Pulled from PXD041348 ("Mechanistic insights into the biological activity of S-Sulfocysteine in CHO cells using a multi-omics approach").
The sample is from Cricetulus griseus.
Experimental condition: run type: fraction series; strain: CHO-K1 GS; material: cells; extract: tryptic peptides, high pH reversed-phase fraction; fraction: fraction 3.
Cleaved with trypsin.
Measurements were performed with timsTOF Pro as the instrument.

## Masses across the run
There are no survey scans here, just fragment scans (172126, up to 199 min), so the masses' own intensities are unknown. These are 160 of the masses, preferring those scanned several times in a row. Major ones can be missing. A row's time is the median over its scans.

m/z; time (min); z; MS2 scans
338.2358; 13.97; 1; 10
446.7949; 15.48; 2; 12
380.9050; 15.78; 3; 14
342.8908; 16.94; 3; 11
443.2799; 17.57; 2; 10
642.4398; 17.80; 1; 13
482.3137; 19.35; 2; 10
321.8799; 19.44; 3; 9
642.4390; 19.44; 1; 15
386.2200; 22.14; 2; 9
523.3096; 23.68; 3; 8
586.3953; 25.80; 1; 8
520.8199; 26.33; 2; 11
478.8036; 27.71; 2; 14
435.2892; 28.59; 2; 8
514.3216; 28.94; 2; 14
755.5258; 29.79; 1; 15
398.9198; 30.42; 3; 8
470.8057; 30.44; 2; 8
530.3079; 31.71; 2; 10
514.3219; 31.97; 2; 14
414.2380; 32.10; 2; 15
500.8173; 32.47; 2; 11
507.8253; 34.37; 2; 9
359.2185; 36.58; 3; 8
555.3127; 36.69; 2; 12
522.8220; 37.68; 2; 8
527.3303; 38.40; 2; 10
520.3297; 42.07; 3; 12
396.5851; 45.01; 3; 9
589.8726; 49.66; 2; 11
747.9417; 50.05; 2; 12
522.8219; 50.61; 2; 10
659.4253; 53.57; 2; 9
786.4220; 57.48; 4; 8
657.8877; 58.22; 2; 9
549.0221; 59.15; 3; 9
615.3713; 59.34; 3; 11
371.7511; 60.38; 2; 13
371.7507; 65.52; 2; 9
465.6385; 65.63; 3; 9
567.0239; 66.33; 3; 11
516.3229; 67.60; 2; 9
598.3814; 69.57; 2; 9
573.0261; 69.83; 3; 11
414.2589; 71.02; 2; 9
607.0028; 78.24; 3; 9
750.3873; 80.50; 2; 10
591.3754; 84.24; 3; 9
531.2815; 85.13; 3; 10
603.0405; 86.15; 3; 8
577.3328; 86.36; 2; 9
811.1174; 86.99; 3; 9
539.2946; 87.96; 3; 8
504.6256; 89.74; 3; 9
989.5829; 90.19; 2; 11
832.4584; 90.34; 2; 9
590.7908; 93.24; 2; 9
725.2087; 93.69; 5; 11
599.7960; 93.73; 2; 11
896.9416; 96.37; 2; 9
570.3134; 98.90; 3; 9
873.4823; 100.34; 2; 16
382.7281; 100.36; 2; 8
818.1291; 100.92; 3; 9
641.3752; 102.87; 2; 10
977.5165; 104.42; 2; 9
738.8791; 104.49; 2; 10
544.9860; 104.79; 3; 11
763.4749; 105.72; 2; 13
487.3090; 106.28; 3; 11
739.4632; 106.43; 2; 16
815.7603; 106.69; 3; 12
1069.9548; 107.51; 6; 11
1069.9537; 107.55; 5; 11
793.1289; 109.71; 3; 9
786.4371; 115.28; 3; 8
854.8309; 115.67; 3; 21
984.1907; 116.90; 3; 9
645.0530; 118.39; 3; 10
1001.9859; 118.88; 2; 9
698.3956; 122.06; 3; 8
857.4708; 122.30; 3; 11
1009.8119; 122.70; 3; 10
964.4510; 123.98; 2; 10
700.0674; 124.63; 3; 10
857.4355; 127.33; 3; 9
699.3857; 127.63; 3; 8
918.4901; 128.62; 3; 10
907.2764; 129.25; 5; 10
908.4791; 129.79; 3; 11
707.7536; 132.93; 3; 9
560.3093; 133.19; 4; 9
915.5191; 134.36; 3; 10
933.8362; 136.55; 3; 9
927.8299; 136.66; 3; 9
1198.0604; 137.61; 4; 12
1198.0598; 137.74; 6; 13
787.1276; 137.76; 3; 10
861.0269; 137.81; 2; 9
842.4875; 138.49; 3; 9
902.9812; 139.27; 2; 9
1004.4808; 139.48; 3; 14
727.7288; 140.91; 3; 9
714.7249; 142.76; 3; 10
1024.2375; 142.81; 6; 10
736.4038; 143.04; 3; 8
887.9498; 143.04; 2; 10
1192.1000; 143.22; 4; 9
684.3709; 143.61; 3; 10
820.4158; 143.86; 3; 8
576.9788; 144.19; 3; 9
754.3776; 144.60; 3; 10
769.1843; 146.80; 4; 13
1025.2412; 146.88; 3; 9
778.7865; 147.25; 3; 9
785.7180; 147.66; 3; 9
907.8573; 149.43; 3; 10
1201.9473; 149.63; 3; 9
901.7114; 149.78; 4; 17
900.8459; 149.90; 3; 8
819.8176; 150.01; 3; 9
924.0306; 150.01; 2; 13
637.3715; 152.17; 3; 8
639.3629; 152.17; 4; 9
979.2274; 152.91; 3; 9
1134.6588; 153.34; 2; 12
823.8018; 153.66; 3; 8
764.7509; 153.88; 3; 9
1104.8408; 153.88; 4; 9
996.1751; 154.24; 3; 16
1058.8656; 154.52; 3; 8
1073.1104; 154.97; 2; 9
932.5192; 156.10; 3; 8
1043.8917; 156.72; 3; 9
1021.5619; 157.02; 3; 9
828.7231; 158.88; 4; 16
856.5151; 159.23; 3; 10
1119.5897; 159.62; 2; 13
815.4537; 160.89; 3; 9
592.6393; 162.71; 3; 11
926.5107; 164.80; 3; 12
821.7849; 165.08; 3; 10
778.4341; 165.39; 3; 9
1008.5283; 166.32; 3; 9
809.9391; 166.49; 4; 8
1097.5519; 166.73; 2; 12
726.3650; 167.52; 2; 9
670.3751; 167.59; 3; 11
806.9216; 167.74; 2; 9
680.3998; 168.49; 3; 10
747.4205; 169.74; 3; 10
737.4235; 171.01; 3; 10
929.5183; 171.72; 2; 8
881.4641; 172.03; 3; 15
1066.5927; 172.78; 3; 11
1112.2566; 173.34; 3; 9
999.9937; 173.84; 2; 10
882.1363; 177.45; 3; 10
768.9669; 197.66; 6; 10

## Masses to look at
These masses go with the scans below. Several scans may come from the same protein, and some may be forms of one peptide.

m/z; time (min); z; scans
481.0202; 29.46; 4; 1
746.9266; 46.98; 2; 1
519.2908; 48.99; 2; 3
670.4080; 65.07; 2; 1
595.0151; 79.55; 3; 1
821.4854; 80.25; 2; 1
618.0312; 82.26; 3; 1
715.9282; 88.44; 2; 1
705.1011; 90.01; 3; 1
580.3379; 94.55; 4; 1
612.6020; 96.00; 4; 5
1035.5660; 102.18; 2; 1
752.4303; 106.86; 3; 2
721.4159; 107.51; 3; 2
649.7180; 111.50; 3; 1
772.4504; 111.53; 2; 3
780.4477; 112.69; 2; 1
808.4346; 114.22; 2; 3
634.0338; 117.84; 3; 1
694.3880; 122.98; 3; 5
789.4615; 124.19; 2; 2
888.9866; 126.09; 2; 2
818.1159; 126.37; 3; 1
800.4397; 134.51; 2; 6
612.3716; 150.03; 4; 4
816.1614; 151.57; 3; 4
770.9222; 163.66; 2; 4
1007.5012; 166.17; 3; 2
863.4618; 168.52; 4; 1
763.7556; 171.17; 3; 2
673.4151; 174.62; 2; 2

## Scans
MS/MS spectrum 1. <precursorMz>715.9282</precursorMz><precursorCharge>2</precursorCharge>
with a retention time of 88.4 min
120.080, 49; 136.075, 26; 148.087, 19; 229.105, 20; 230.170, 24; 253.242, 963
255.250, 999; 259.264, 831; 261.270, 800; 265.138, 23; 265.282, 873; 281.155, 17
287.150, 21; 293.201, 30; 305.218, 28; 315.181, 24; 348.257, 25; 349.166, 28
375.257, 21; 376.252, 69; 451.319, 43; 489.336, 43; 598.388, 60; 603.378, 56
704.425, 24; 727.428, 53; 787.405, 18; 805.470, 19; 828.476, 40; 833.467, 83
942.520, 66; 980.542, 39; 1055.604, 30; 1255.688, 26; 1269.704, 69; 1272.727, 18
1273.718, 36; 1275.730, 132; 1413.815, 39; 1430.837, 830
Annotation: 120.080 F immonium, 348.257 a1, 376.252 b1, 451.319 y1, 489.336 b2, 598.388 y2, 603.378 b3, 704.425 b4, 727.428 y3, 805.470 a5, 828.476 y4, 833.467 b5, 942.520 y5, 980.542 b6, 1055.604 y6
Sequences that fit: {"(tmtpro)-AINTEFK(tmtpro)": "high"}
From: Vimentin (VIM, P48670)

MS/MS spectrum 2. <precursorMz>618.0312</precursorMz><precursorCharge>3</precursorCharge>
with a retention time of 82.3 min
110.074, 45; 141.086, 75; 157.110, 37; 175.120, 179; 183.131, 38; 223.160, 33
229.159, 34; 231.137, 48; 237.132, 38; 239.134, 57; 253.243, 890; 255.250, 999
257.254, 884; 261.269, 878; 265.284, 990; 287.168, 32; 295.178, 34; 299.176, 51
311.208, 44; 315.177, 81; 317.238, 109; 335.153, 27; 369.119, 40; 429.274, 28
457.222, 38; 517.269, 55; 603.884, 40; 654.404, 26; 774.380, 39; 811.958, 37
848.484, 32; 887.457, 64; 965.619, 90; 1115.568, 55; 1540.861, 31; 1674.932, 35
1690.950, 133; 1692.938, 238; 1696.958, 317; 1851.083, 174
Annotation: 157.110 y1-H2O, 175.120 y1, 517.269 y4, 603.884 b5^2, 774.380 y6, 887.457 y7, 965.619 b3, 1115.568 y9
Sequences that fit: {"(tmtpro)-K(tmtpro)VELQELNDR": "high"}
From: Vimentin (VIM, P48670)

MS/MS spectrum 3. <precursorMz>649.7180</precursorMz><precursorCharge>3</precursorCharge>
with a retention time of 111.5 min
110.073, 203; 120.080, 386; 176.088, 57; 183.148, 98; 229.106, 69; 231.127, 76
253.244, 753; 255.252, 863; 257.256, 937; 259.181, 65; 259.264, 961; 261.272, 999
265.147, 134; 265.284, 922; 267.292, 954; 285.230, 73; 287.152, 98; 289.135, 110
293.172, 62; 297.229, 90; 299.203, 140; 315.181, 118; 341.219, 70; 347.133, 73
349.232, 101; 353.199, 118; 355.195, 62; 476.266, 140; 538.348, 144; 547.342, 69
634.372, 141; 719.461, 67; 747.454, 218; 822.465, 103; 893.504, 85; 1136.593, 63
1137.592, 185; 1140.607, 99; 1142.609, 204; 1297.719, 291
Annotation: 110.073 H immonium, 538.348 y2, 547.342 b2, 634.372 b3, 719.461 a4, 747.454 b4
Sequences that fit: {"(tmtpro)-LESLPLVDTHSK(tmtpro)": "low"}
From: Vimentin (VIM, P48670), if the peptide is right

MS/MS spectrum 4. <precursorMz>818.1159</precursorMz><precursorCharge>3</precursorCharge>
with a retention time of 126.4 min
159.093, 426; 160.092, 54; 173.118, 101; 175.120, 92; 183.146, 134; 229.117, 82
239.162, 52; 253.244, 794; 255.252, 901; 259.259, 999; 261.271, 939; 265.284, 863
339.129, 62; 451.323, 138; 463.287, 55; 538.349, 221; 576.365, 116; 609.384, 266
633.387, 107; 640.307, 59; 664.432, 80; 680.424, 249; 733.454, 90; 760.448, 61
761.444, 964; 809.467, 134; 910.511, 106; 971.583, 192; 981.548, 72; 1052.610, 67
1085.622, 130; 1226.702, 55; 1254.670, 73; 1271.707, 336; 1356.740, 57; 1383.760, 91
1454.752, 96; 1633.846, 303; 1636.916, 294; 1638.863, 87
Annotation: 159.093 W immonium, 451.323 y1, 463.287 b2, 538.349 y2, 576.365 b3, 609.384 y3, 633.387 b4, 640.307 internal PLNWE, 680.424 y4, 733.454 a5, 761.444 b5, 809.467 y5, 910.511 y6, 971.583 b7, 981.548 y7, 1085.622 b8, 1254.670 b9-NH3, 1271.707 b9, 1454.752 b11-NH3
Sequences that fit: {"(tmtpro)-GTLGQPLNWEAATEAASK(tmtpro)": "very high"}
From: ethanolamine-phosphate cytidylyltransferase (H671_7g18351, A0A061I3B5)

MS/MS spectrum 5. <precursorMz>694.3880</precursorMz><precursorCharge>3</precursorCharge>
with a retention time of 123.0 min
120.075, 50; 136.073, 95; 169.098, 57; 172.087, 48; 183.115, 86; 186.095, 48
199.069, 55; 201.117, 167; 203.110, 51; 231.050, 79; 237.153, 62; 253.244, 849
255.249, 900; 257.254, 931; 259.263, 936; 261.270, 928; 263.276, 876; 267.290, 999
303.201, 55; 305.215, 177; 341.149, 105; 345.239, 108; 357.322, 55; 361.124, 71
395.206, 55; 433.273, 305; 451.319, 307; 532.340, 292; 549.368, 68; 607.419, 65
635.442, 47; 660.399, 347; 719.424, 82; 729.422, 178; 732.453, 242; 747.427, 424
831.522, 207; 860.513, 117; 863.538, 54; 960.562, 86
Annotation: 305.215 whole tag, 433.273 b1, 451.319 y1, 532.340 b2, 635.442 y3, 660.399 b3, 729.422 b4-H2O, 732.453 y4, 747.427 b4, 831.522 y5, 860.513 b5, 960.562 y6
Sequences that fit: {"(tmtpro)-QVQSLTC(cam)EVD(-h2o)ALK(tmtpro)": "high"}
From: Vimentin (VIM, P48670)

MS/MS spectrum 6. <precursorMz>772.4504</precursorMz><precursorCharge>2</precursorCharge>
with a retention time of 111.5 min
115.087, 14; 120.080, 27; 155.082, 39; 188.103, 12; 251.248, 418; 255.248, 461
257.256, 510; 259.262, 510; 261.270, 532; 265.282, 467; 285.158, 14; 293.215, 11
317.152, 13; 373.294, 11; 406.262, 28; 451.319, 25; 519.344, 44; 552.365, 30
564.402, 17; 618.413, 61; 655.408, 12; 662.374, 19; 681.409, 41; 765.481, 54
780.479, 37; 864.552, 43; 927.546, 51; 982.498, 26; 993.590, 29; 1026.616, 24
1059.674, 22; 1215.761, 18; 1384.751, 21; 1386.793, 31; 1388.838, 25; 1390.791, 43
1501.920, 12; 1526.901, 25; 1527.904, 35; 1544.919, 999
Annotation: 120.080 F immonium, 406.262 a1, 451.319 y1, 519.344 a2, 655.408 y3, 662.374 b3
Sequences that fit: {"(tmtpro)-EIDQVFGK(tmtpro)": "low"}
From: Cytochrome P450 20A1 isoform X3 (LOC100768685, A0A9J7F765), if the peptide is right
Another precursor seems to contribute: (tmtpro)-TIVFVETK(tmtpro), 2+, precursor 772.98. Ions: 552.365 y2, 618.413 b3, 681.409 y3, 765.481 b4, 780.479 y4, 864.552 b5, 927.546 y5, 993.590 b6, 1026.616 y6

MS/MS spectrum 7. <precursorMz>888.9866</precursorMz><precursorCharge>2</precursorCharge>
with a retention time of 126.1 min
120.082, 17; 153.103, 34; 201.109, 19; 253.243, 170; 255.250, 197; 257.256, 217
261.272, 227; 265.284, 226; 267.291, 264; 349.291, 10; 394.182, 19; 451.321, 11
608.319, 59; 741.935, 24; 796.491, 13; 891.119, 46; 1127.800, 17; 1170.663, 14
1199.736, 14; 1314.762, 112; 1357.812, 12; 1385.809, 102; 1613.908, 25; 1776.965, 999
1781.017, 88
Annotation: 120.082 F immonium, 451.321 y1, 608.319 b3, 796.491 y4, 1776.965 p
Sequences that fit: {"(tmtpro)-TSDPFETMLK(tmtpro)": "high"}
From: Cytochrome P450 20A1 isoform X3 (LOC100768685, A0A9J7F765)

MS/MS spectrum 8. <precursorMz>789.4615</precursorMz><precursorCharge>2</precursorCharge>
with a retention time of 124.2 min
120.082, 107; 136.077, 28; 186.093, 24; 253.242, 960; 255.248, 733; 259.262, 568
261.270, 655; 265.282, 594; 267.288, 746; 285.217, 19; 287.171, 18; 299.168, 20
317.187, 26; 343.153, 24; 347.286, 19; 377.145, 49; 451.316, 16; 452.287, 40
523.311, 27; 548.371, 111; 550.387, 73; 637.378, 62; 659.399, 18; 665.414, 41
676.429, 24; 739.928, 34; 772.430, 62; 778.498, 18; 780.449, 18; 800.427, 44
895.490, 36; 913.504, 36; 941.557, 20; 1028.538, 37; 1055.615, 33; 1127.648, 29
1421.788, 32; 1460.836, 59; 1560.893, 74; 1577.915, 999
Annotation: 120.082 F immonium, 136.077 Y immonium, 452.287 b1, 523.311 b2, 550.387 y2, 665.414 y3, 772.430 a4, 778.498 y4, 780.449 p-H2O^2, 800.427 b4, 895.490 b5-H2O, 913.504 b5, 941.557 y5, 1028.538 b6, 1055.615 y6, 1460.836 b7, 1577.915 p
Sequences that fit: {"(tmtpro)-FANYIDK(tmtpro)V": "high"}
From: a variant or close relative of Vimentin (VIM, P48670)

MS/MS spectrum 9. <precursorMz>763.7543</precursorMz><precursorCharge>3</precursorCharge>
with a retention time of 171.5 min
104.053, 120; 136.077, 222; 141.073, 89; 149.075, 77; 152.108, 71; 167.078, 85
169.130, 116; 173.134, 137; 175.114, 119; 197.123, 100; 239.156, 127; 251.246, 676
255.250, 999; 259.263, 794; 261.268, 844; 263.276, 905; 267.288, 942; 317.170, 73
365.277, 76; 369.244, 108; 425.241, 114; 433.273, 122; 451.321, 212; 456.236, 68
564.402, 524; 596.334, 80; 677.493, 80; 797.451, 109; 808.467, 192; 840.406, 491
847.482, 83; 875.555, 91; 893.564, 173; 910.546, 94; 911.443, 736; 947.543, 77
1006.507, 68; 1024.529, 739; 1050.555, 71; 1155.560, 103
Annotation: 104.053 M immonium, 136.077 Y immonium, 433.273 b1, 451.321 y1, 564.402 y2, 596.334 b2, 677.493 y3, 840.406 b4, 847.482 y12^2, 875.555 y5-H2O, 893.564 y5, 911.443 b5, 1006.507 b6-H2O, 1024.529 b6, 1155.560 b7
Sequences that fit: {"(tmtpro)-QYEDALMQLESILK(tmtpro)": "very high"}
From: Cytochrome P450 20A1 isoform X3 (LOC100768685, A0A9J7F765)

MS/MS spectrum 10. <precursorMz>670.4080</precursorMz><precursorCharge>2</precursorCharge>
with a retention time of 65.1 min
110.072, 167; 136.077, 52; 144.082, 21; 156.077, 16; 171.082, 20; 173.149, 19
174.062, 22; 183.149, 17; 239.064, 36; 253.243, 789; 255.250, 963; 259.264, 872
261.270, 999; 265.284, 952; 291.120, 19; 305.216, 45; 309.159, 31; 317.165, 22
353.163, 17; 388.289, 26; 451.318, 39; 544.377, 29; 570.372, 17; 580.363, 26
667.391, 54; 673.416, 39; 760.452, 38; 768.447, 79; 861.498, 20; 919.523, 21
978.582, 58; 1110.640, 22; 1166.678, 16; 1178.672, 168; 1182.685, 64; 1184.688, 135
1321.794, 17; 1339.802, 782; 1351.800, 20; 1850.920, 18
Annotation: 305.216 whole tag, 451.318 y1, 544.377 a3, 580.363 y2, 667.391 y3, 673.416 b4, 760.452 b5, 768.447 y4, 978.582 y6, 1339.802 p
Sequences that fit: {"(tmtpro)-GPITSEK(tmtpro)": "high"}
From: Cytochrome P450 20A1 isoform X3 (LOC100768685, A0A9J7F765)

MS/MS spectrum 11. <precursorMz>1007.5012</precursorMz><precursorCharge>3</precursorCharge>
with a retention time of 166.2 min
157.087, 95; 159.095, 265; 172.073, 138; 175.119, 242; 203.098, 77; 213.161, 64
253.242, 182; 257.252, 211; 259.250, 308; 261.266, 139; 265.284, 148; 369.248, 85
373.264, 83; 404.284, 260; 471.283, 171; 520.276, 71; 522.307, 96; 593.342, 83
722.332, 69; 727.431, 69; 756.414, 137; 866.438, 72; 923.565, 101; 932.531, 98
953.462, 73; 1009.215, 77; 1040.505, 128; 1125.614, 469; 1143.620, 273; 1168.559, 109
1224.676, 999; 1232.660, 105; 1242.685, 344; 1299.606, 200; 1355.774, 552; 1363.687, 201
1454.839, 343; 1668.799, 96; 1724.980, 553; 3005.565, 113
Annotation: 175.119 y1, 932.531 b6, 1232.660 b8, 1363.687 b9
Sequences that fit: {"(tmtpro)-AEILSNWNMFVGSQATNYGEDLTR": "low", "(tmtpro)-YGSQSDRGFC(cam)RC(cam)LATPC(cam)ALVELR": "very low"}
The fragments do not clearly separate these candidates.
From: Reticulocalbin-3 (A0A8C2LGE9), if the peptide is right

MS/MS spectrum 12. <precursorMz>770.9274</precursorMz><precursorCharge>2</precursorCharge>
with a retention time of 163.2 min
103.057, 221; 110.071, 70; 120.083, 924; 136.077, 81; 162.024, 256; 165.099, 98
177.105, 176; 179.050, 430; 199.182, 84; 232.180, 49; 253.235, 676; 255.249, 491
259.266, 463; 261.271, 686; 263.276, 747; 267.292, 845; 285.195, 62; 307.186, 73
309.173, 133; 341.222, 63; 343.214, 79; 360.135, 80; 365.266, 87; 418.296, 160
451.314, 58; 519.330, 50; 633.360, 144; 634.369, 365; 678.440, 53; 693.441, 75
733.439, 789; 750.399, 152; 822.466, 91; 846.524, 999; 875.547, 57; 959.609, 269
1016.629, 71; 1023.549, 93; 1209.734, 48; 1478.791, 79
Annotation: none
Sequences that fit: no reliable match

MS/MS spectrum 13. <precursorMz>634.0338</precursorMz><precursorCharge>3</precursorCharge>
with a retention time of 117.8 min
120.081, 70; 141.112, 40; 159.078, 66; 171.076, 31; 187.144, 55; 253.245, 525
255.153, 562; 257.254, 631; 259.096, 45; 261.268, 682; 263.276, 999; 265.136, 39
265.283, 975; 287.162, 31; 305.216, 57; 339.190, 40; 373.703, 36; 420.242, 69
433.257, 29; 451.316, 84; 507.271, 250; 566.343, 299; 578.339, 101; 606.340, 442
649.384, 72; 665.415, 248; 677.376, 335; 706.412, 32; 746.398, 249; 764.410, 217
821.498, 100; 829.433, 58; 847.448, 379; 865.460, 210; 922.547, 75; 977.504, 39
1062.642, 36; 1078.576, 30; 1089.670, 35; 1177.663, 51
Annotation: 420.242 b1, 451.316 y1, 507.271 b2, 566.343 y2, 578.339 a3, 606.340 b3, 649.384 a4, 665.415 y3, 677.376 b4, 746.398 b5-H2O, 764.410 b5, 821.498 y5, 847.448 b6-H2O, 865.460 b6, 922.547 y6
Sequences that fit: {"(tmtpro)-DSVASTITGVVDK(tmtpro)": "very high"}
From: Perilipin (Plin2, G3IKA3)

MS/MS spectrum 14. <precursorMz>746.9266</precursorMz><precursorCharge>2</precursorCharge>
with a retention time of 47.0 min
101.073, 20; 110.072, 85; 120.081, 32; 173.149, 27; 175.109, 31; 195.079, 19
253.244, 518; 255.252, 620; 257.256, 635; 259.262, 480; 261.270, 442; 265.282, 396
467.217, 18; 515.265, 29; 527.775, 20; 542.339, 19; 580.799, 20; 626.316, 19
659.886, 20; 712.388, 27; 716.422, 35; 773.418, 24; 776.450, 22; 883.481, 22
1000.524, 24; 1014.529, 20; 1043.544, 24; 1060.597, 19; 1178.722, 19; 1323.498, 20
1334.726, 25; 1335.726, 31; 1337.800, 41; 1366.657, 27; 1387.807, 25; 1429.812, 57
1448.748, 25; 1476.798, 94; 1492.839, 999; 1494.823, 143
Annotation: 110.072 H immonium, 120.081 F immonium, 542.339 a2, 776.450 y4, 1043.544 y6-NH3, 1060.597 y6
Sequences that fit: {"(tmtpro)-QHFNPNK(tmtpro)": "high"}
From: Cytochrome P450 20A1 isoform X3 (LOC100768685, A0A9J7F765)

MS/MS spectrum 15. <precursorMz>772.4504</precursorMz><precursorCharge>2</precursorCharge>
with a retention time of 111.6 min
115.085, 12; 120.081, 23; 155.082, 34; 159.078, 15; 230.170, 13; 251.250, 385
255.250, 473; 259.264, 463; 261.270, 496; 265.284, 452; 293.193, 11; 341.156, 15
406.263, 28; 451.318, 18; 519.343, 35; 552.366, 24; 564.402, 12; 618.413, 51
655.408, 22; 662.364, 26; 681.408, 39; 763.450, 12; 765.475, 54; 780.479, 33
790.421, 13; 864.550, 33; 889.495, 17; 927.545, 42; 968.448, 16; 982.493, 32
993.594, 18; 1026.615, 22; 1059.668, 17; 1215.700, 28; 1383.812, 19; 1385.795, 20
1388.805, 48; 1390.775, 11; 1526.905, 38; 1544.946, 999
Annotation: 120.081 F immonium, 406.263 a1, 451.318 y1, 519.343 a2, 655.408 y3, 662.364 b3, 763.450 p-H2O^2, 790.421 b4, 889.495 b5
Sequences that fit: {"(tmtpro)-EIDQVFGK(tmtpro)": "high"}
From: Cytochrome P450 20A1 isoform X3 (LOC100768685, A0A9J7F765)
Another precursor seems to contribute: (tmtpro)-TIVFVETK(tmtpro), 2+, precursor 772.98. Ions: 552.366 y2, 618.413 b3, 681.408 y3, 765.475 b4, 780.479 y4, 864.550 b5, 927.545 y5, 993.594 b6, 1026.615 y6

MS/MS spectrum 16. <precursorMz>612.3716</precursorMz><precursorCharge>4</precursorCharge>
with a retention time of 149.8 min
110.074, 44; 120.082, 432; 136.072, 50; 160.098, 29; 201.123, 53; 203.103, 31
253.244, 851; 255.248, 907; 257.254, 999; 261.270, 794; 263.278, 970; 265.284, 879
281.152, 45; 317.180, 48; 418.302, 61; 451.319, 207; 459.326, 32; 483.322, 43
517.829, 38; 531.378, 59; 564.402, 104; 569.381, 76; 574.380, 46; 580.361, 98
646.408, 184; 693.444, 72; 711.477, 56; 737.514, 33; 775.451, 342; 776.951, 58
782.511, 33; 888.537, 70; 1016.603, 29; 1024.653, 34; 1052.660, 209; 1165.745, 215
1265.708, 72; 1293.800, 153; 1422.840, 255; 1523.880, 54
Annotation: 120.082 F immonium, 451.319 y1, 483.322 b3^2, 517.829 b4-H2O^2, 564.402 y2, 574.380 b5-H2O^2, 711.477 y3, 737.514 b1, 782.511 y4, 1024.653 y6, 1052.660 b4, 1165.745 b5, 1293.800 b6, 1422.840 b7
Sequences that fit: {"(tmtpro)-K(tmtpro)VESLQEEIAFLK(tmtpro)": "very high"}
From: Vimentin (VIM, P48670)
Another precursor seems to contribute: (tmtpro)-LLDEIQQLEK(tmtpro), 3+, precursor 613.03. Ions: 580.361 y2, 646.408 b3, 693.444 y3, 775.451 b4, 888.537 b5

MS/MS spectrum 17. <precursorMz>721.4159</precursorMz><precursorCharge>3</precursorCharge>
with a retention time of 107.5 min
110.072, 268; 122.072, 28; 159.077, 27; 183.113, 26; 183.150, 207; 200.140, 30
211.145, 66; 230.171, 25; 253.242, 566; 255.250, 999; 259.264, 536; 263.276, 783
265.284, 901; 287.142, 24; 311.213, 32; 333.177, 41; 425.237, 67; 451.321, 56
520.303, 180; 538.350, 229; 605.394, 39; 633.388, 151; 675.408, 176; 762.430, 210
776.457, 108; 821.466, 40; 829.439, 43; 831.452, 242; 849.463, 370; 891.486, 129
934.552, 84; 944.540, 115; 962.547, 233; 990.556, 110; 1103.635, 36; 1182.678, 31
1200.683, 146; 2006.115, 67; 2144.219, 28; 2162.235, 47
Annotation: 110.072 H immonium, 425.237 internal PLVD, 451.321 y1, 520.303 b2, 538.350 y2, 605.394 a3, 633.388 b3, 675.408 y3, 762.430 b4, 776.457 y4, 821.466 a5, 831.452 b5-H2O, 849.463 b5, 891.486 y5, 934.552 a6, 944.540 b6-H2O, 962.547 b6, 990.556 y6, 1103.635 y7, 1182.678 y8-H2O, 1200.683 y8, 2162.235 p
Sequences that fit: {"(tmtpro)-TNLESLPLVDTHSK(tmtpro)": "very high"}
From: Vimentin (VIM, P48670)

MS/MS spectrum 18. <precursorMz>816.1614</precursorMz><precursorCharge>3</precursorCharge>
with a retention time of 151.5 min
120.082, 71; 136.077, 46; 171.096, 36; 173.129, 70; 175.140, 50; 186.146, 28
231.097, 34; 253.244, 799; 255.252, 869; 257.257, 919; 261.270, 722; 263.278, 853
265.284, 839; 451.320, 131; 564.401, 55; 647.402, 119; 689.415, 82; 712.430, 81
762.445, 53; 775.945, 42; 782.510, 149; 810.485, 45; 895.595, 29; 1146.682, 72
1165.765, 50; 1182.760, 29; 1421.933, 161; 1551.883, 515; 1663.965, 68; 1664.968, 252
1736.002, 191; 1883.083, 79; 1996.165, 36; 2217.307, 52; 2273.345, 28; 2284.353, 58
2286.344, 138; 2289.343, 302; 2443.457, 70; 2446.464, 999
Same neutral mass as scan 16, at another charge, but 2 min later. Recurring here: that scan's b5, y1, y2 and y4.
Annotation: 120.082 F immonium, 451.320 y1, 564.401 y2, 647.402 b6^2, 782.510 y4, 810.485 p-NH3^3, 895.595 y5, 1165.765 b5, 1551.883 b8, 1664.968 b9, 1736.002 b10, 1883.083 b11, 1996.165 b12, 2446.464 p
Sequences that fit: {"(tmtpro)-K(tmtpro)VESLQEEIAFLK(tmtpro)": "very high"}
From: Vimentin (VIM, P48670)

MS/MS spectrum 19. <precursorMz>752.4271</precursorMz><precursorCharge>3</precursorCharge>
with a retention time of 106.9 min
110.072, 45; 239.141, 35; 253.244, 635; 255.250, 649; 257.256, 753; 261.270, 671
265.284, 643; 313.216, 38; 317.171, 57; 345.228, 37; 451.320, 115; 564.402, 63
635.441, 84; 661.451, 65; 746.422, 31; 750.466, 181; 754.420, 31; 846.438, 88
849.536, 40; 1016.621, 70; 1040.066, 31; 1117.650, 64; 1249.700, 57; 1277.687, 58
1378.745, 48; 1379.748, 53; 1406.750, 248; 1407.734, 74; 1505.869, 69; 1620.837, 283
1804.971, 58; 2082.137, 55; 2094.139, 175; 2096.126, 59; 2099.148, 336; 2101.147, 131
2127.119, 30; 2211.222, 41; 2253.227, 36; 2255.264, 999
Annotation: 451.320 y1, 564.402 y2, 635.441 y3, 746.422 p-H2O^3, 750.466 y4, 846.438 b12^2, 849.536 y5, 1016.621 b6, 1117.650 b7, 1249.700 a8, 1277.687 b8, 1378.745 a9, 1379.748 a9 isotope, 1406.750 b9, 1620.837 b11, 1804.971 b13, 2255.264 p
Sequences that fit: {"(tmtpro)-RQVQSLTC(cam)EVDALK(tmtpro)": "very high"}
From: Vimentin (VIM, P48670)

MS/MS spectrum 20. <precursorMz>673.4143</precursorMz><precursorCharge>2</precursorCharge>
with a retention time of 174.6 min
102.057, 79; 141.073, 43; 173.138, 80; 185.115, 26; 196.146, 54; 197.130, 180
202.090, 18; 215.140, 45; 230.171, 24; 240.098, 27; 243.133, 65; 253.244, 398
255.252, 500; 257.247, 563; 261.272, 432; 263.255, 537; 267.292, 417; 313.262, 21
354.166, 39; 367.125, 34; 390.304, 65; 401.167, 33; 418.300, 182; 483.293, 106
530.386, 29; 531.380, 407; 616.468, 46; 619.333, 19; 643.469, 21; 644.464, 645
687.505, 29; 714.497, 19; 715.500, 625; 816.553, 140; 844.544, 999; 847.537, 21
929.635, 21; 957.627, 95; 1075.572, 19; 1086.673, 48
Annotation: 243.133 y2-NH3, 390.304 a1, 418.300 b1, 531.380 b2, 616.468 a3, 644.464 b3, 687.505 a4, 715.500 b4, 816.553 a5, 844.544 b5, 929.635 a6, 957.627 b6, 1086.673 b7
Sequences that fit: {"(tmtpro)-ILLAELEQL": "very high"}
From: Vimentin (VIM, P48670)

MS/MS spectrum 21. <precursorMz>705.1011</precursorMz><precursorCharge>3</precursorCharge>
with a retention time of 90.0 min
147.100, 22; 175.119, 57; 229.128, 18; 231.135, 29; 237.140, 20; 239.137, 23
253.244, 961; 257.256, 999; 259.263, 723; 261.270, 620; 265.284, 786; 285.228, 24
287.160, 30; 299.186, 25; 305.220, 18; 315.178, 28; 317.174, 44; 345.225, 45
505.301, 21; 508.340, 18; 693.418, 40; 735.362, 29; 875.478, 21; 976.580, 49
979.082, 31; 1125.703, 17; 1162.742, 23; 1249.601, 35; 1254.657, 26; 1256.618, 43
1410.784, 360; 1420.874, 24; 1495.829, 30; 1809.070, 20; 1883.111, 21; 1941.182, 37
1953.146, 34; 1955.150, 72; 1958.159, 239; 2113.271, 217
Annotation: 505.301 b2, 508.340 y2, 693.418 y4, 875.478 b5, 1125.703 y5, 1420.874 b7, 2113.271 p
Sequences that fit: {"(tmtpro)-AELEQLK(tmtpro)GQGK(tmtpro)": "low"}
From: Vimentin (VIM, P48670), if the peptide is right

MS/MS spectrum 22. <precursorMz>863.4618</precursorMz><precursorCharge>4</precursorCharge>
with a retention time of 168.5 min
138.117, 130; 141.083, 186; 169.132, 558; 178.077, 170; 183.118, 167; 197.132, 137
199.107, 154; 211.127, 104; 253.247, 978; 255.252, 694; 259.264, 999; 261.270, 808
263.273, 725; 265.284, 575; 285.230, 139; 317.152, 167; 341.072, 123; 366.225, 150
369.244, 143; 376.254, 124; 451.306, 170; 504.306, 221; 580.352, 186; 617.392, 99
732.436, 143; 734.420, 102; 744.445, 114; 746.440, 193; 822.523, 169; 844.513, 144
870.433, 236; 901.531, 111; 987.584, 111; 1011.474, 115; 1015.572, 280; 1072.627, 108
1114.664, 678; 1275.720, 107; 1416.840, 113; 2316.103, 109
Annotation: 376.254 b1, 1275.720 b10
Sequences that fit: {"(tmtpro)-ARGLGRSGESTGDMPPTTRPLEQTEAK(tmtpro)": "low"}
From: Nck-associated protein 5-like (Nckap5l, A0A9J7JC47), if the peptide is right

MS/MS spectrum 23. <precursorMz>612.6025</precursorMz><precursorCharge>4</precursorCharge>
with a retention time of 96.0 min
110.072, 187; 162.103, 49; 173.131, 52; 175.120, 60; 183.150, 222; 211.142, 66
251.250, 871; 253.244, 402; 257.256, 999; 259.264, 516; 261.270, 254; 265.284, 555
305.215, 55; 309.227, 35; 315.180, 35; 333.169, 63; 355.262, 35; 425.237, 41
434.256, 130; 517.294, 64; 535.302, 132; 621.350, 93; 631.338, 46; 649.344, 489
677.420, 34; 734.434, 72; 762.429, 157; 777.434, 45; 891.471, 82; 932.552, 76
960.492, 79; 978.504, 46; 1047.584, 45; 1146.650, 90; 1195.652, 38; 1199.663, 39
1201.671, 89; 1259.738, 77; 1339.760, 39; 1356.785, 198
Annotation: 110.072 H immonium, 175.120 y1, 305.215 whole tag, 425.237 internal PLVD, 434.256 b1, 517.294 b2-H2O, 535.302 b2, 621.350 a3, 631.338 b3-H2O, 649.344 b3, 677.420 y3-NH3, 734.434 a4, 762.429 b4, 891.471 b5, 932.552 y5, 960.492 b6-H2O, 978.504 b6, 1047.584 y6, 1146.650 y7, 1259.738 y8, 1339.760 y9-NH3, 1356.785 y9
Sequences that fit: {"(tmtpro)-ETNLESLPLVDTHSK(tmtpro)R": "very high"}
From: Vimentin (VIM, P48670)

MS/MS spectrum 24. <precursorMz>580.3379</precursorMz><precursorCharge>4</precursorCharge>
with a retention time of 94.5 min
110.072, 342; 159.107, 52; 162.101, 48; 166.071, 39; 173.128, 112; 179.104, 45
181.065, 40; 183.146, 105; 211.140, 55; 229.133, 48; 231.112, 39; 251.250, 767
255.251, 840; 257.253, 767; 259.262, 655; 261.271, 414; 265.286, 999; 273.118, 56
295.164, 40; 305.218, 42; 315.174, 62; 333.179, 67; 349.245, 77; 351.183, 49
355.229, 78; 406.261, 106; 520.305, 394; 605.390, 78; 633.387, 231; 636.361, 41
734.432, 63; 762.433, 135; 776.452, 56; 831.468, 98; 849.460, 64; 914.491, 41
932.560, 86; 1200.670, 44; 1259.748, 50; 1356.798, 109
Compared with scan 23, this peptide measures about 129.06 Da lighter. Shared peaks include that scan's y5, y8 and y9. Shifted by that mass: that scan's b6 to 849.460 (b5 here).
Annotation: 110.072 H immonium, 406.261 b1, 520.305 b2, 605.390 a3, 633.387 b3, 734.432 a4, 762.433 b4, 831.468 b5-H2O, 849.460 b5, 932.560 y5, 1259.748 y8, 1356.798 y9
Sequences that fit: {"(tmtpro)-TNLESLPLVDTHSK(tmtpro)R": "very high"}
From: Vimentin (VIM, P48670)

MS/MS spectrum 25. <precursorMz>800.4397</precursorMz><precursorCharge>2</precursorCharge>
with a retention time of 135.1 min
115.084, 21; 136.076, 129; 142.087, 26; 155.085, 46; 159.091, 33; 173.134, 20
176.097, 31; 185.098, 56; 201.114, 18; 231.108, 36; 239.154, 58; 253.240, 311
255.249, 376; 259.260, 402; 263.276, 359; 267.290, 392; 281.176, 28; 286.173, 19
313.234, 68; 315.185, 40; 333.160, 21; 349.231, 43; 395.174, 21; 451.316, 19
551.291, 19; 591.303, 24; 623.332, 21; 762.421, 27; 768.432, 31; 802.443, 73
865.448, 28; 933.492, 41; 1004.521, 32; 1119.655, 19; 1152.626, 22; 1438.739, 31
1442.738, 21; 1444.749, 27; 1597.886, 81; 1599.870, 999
Annotation: 136.076 Y immonium, 1599.870 p
Sequences that fit: {"(tmtpro)-MALDIEIATYR": "low"}
From: Vimentin (VIM, P48670), if the peptide is right

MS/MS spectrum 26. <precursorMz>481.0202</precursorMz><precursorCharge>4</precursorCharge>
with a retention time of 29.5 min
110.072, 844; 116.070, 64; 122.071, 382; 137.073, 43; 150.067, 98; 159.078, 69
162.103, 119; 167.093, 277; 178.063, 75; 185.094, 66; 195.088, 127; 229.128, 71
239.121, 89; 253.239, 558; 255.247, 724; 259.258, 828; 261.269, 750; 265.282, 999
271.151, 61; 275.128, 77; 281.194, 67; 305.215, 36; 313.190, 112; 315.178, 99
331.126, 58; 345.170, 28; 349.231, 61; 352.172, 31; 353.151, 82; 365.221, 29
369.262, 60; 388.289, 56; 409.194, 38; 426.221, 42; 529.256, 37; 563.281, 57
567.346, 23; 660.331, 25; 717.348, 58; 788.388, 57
Annotation: 110.072 H immonium, 305.215 whole tag, 352.172 y3-NH3, 369.262 b1^2, 409.194 y4-NH3, 426.221 y4, 563.281 y5, 567.346 b5^2, 660.331 y6, 717.348 y7, 788.388 y8
Sequences that fit: {"(tmtpro)-K(tmtpro)PSPDAGPHGHGR": "high"}
From: Reticulocalbin-3 (A0A8C2LGE9)

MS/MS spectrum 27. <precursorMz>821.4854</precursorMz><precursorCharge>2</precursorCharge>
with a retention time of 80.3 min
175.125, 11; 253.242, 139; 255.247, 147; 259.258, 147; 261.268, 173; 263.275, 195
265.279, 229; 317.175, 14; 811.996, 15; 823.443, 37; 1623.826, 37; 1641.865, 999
Annotation: none
Sequences that fit: {"(tmtpro)-DAVTTTVAGAK(tmtpro)": "low"}
From: Perilipin (Plin2, G3IKA3), if the peptide is right

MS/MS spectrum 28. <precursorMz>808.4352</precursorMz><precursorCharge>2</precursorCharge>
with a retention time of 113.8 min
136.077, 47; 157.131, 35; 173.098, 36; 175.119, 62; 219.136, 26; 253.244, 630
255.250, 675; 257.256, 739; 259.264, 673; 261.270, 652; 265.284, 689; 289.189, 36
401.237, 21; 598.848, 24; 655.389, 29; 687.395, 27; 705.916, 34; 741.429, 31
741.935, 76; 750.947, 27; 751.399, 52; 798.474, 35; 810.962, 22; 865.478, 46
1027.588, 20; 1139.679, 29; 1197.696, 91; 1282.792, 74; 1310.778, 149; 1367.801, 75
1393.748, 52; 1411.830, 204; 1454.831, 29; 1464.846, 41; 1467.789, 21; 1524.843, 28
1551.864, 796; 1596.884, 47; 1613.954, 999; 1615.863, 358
Annotation: 136.077 Y immonium, 175.119 y1, 687.395 b4-CH4SO, 751.399 b4, 865.478 y7, 1615.863 p
Sequences that fit: {"(tmtpro)-M(ox)ALDIEIATYR": "low"}
From: Vimentin (VIM, P48670), if the peptide is right

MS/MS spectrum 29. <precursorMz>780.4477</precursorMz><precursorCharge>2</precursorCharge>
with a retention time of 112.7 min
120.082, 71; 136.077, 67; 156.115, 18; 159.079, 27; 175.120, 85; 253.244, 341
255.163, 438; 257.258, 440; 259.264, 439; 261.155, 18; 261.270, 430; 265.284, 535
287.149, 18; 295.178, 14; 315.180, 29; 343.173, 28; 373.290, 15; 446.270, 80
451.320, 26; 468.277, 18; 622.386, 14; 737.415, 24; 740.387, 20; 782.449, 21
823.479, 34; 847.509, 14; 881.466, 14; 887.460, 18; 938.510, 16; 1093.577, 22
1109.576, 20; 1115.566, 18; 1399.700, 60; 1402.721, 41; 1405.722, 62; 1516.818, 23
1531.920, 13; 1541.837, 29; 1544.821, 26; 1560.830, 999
Annotation: 120.082 F immonium, 451.320 y1, 622.386 b3, 737.415 b4, 823.479 y5, 881.466 b6, 938.510 y6, 1109.576 b8
Sequences that fit: {"(tmtpro)-GFLDGSLDK(tmtpro)": "high"}
From: Cytochrome P450 20A1 isoform X3 (LOC100768685, A0A9J7F765)

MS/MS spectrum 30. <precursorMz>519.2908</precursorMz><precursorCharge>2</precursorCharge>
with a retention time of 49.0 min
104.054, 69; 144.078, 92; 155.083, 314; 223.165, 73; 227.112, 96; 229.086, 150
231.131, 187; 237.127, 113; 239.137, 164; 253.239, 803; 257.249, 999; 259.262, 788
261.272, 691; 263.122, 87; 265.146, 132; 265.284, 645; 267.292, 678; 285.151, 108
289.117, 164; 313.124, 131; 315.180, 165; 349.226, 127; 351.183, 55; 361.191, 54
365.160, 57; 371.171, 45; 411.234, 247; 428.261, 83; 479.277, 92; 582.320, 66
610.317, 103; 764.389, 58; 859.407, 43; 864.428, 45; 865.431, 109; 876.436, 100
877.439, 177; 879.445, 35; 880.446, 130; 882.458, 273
Annotation: 104.054 M immonium, 411.234 y4-NH3, 428.261 y4, 479.277 b2, 582.320 a3, 610.317 b3, 764.389 b5
Sequences that fit: {"(tmtpro)-SSMPGVR": "high"}
From: Vimentin (VIM, P48670)

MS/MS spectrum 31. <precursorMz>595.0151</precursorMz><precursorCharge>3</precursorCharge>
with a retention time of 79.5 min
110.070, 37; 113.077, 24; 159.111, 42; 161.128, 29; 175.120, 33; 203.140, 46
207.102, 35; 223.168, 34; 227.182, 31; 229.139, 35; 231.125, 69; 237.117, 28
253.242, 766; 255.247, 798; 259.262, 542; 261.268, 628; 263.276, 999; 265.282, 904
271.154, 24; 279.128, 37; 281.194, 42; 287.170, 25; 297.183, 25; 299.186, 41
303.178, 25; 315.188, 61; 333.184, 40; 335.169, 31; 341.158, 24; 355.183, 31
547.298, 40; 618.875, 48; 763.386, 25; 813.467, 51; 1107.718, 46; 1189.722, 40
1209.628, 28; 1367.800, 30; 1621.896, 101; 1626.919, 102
Annotation: 175.120 y1, 303.178 y2, 547.298 y4, 618.875 b5^2, 1107.718 b4, 1367.800 b6
Sequences that fit: {"(tmtpro)-K(tmtpro)LQEEMLQR": "moderate"}
From: Vimentin (VIM, P48670), if the peptide is right

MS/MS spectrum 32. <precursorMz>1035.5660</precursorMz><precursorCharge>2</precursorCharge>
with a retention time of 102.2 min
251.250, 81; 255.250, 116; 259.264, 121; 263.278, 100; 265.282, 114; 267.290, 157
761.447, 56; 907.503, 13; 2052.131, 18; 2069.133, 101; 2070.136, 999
Annotation: 761.447 b5, 907.503 y5, 2070.136 p
Sequences that fit: {"(tmtpro)-QASGIPGFTPTEEK(tmtpro)": "low"}
From: Cytochrome P450 20A1 isoform X3 (LOC100768685, A0A9J7F765), if the peptide is right

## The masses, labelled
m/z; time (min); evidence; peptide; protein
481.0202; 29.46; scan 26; (tmtpro)-K(tmtpro)PSPDAGPHGHGR; Reticulocalbin-3 (A0A8C2LGE9)
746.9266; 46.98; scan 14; (tmtpro)-QHFNPNK(tmtpro); Cytochrome P450 20A1 isoform X3 (A0A9J7F765)
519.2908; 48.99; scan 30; (tmtpro)-SSMPGVR; VIM
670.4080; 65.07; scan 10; (tmtpro)-GPITSEK(tmtpro); Cytochrome P450 20A1 isoform X3 (A0A9J7F765)
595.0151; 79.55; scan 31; (tmtpro)-K(tmtpro)LQEEMLQR (uncertain); VIM, if the peptide is right
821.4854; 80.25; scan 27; (tmtpro)-DAVTTTVAGAK(tmtpro) (uncertain); Plin2, if the peptide is right
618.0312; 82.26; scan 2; (tmtpro)-K(tmtpro)VELQELNDR; VIM
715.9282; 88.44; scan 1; (tmtpro)-AINTEFK(tmtpro); VIM
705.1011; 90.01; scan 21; (tmtpro)-AELEQLK(tmtpro)GQGK(tmtpro) (uncertain); VIM, if the peptide is right
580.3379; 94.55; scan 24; (tmtpro)-TNLESLPLVDTHSK(tmtpro)R; VIM
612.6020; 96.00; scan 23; (tmtpro)-ETNLESLPLVDTHSK(tmtpro)R; VIM
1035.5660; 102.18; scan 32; (tmtpro)-QASGIPGFTPTEEK(tmtpro) (uncertain); Cytochrome P450 20A1 isoform X3 (A0A9J7F765), if the peptide is right
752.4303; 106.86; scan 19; (tmtpro)-RQVQSLTC(cam)EVDALK(tmtpro); VIM
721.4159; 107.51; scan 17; (tmtpro)-TNLESLPLVDTHSK(tmtpro); VIM
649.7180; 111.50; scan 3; (tmtpro)-LESLPLVDTHSK(tmtpro) (uncertain); VIM, if the peptide is right
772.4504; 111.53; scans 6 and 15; (tmtpro)-EIDQVFGK(tmtpro); Cytochrome P450 20A1 isoform X3 (A0A9J7F765)
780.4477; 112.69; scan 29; (tmtpro)-GFLDGSLDK(tmtpro); Cytochrome P450 20A1 isoform X3 (A0A9J7F765)
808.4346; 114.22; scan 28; (tmtpro)-M(ox)ALDIEIATYR (uncertain); VIM, if the peptide is right
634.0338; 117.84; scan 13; (tmtpro)-DSVASTITGVVDK(tmtpro); Plin2
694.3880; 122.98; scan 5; (tmtpro)-QVQSLTC(cam)EVD(-h2o)ALK(tmtpro); VIM
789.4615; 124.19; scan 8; (tmtpro)-FANYIDK(tmtpro)V; a variant or close relative of VIM
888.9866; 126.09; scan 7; (tmtpro)-TSDPFETMLK(tmtpro); Cytochrome P450 20A1 isoform X3 (A0A9J7F765)
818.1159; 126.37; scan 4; (tmtpro)-GTLGQPLNWEAATEAASK(tmtpro); ethanolamine-phosphate cytidylyltransferase (A0A061I3B5)
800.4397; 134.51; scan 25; (tmtpro)-MALDIEIATYR (uncertain); VIM, if the peptide is right
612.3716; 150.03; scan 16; (tmtpro)-K(tmtpro)VESLQEEIAFLK(tmtpro); VIM
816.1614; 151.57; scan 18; (tmtpro)-K(tmtpro)VESLQEEIAFLK(tmtpro); VIM
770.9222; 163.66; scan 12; unassigned; -
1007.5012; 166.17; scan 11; (tmtpro)-AEILSNWNMFVGSQATNYGEDLTR (uncertain); Reticulocalbin-3 (A0A8C2LGE9), if the peptide is right
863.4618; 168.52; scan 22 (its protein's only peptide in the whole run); (tmtpro)-ARGLGRSGESTGDMPPTTRPLEQTEAK(tmtpro) (uncertain); Nckap5l, if the peptide is right (rests on one peptide)
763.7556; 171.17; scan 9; (tmtpro)-QYEDALMQLESILK(tmtpro); Cytochrome P450 20A1 isoform X3 (A0A9J7F765)
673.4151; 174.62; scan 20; (tmtpro)-ILLAELEQL; VIM

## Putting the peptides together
- Scans 1, 2, 5, 8, 16, 17, 18, 19, 20, 23, 24 and 30: 11 peptides of Vimentin (VIM, P48670) or of its close relatives. Scans 3, 21, 25, 28 and 31 may belong here too.
- Scans 7, 9, 10, 14, 15 and 29: 6 peptides of Cytochrome P450 20A1 isoform X3 (LOC100768685, A0A9J7F765). These scans cover residues 97-113, 216-224, 231-244 and 313-327 of its 470 residues. Scans 6 and 32 may belong here too.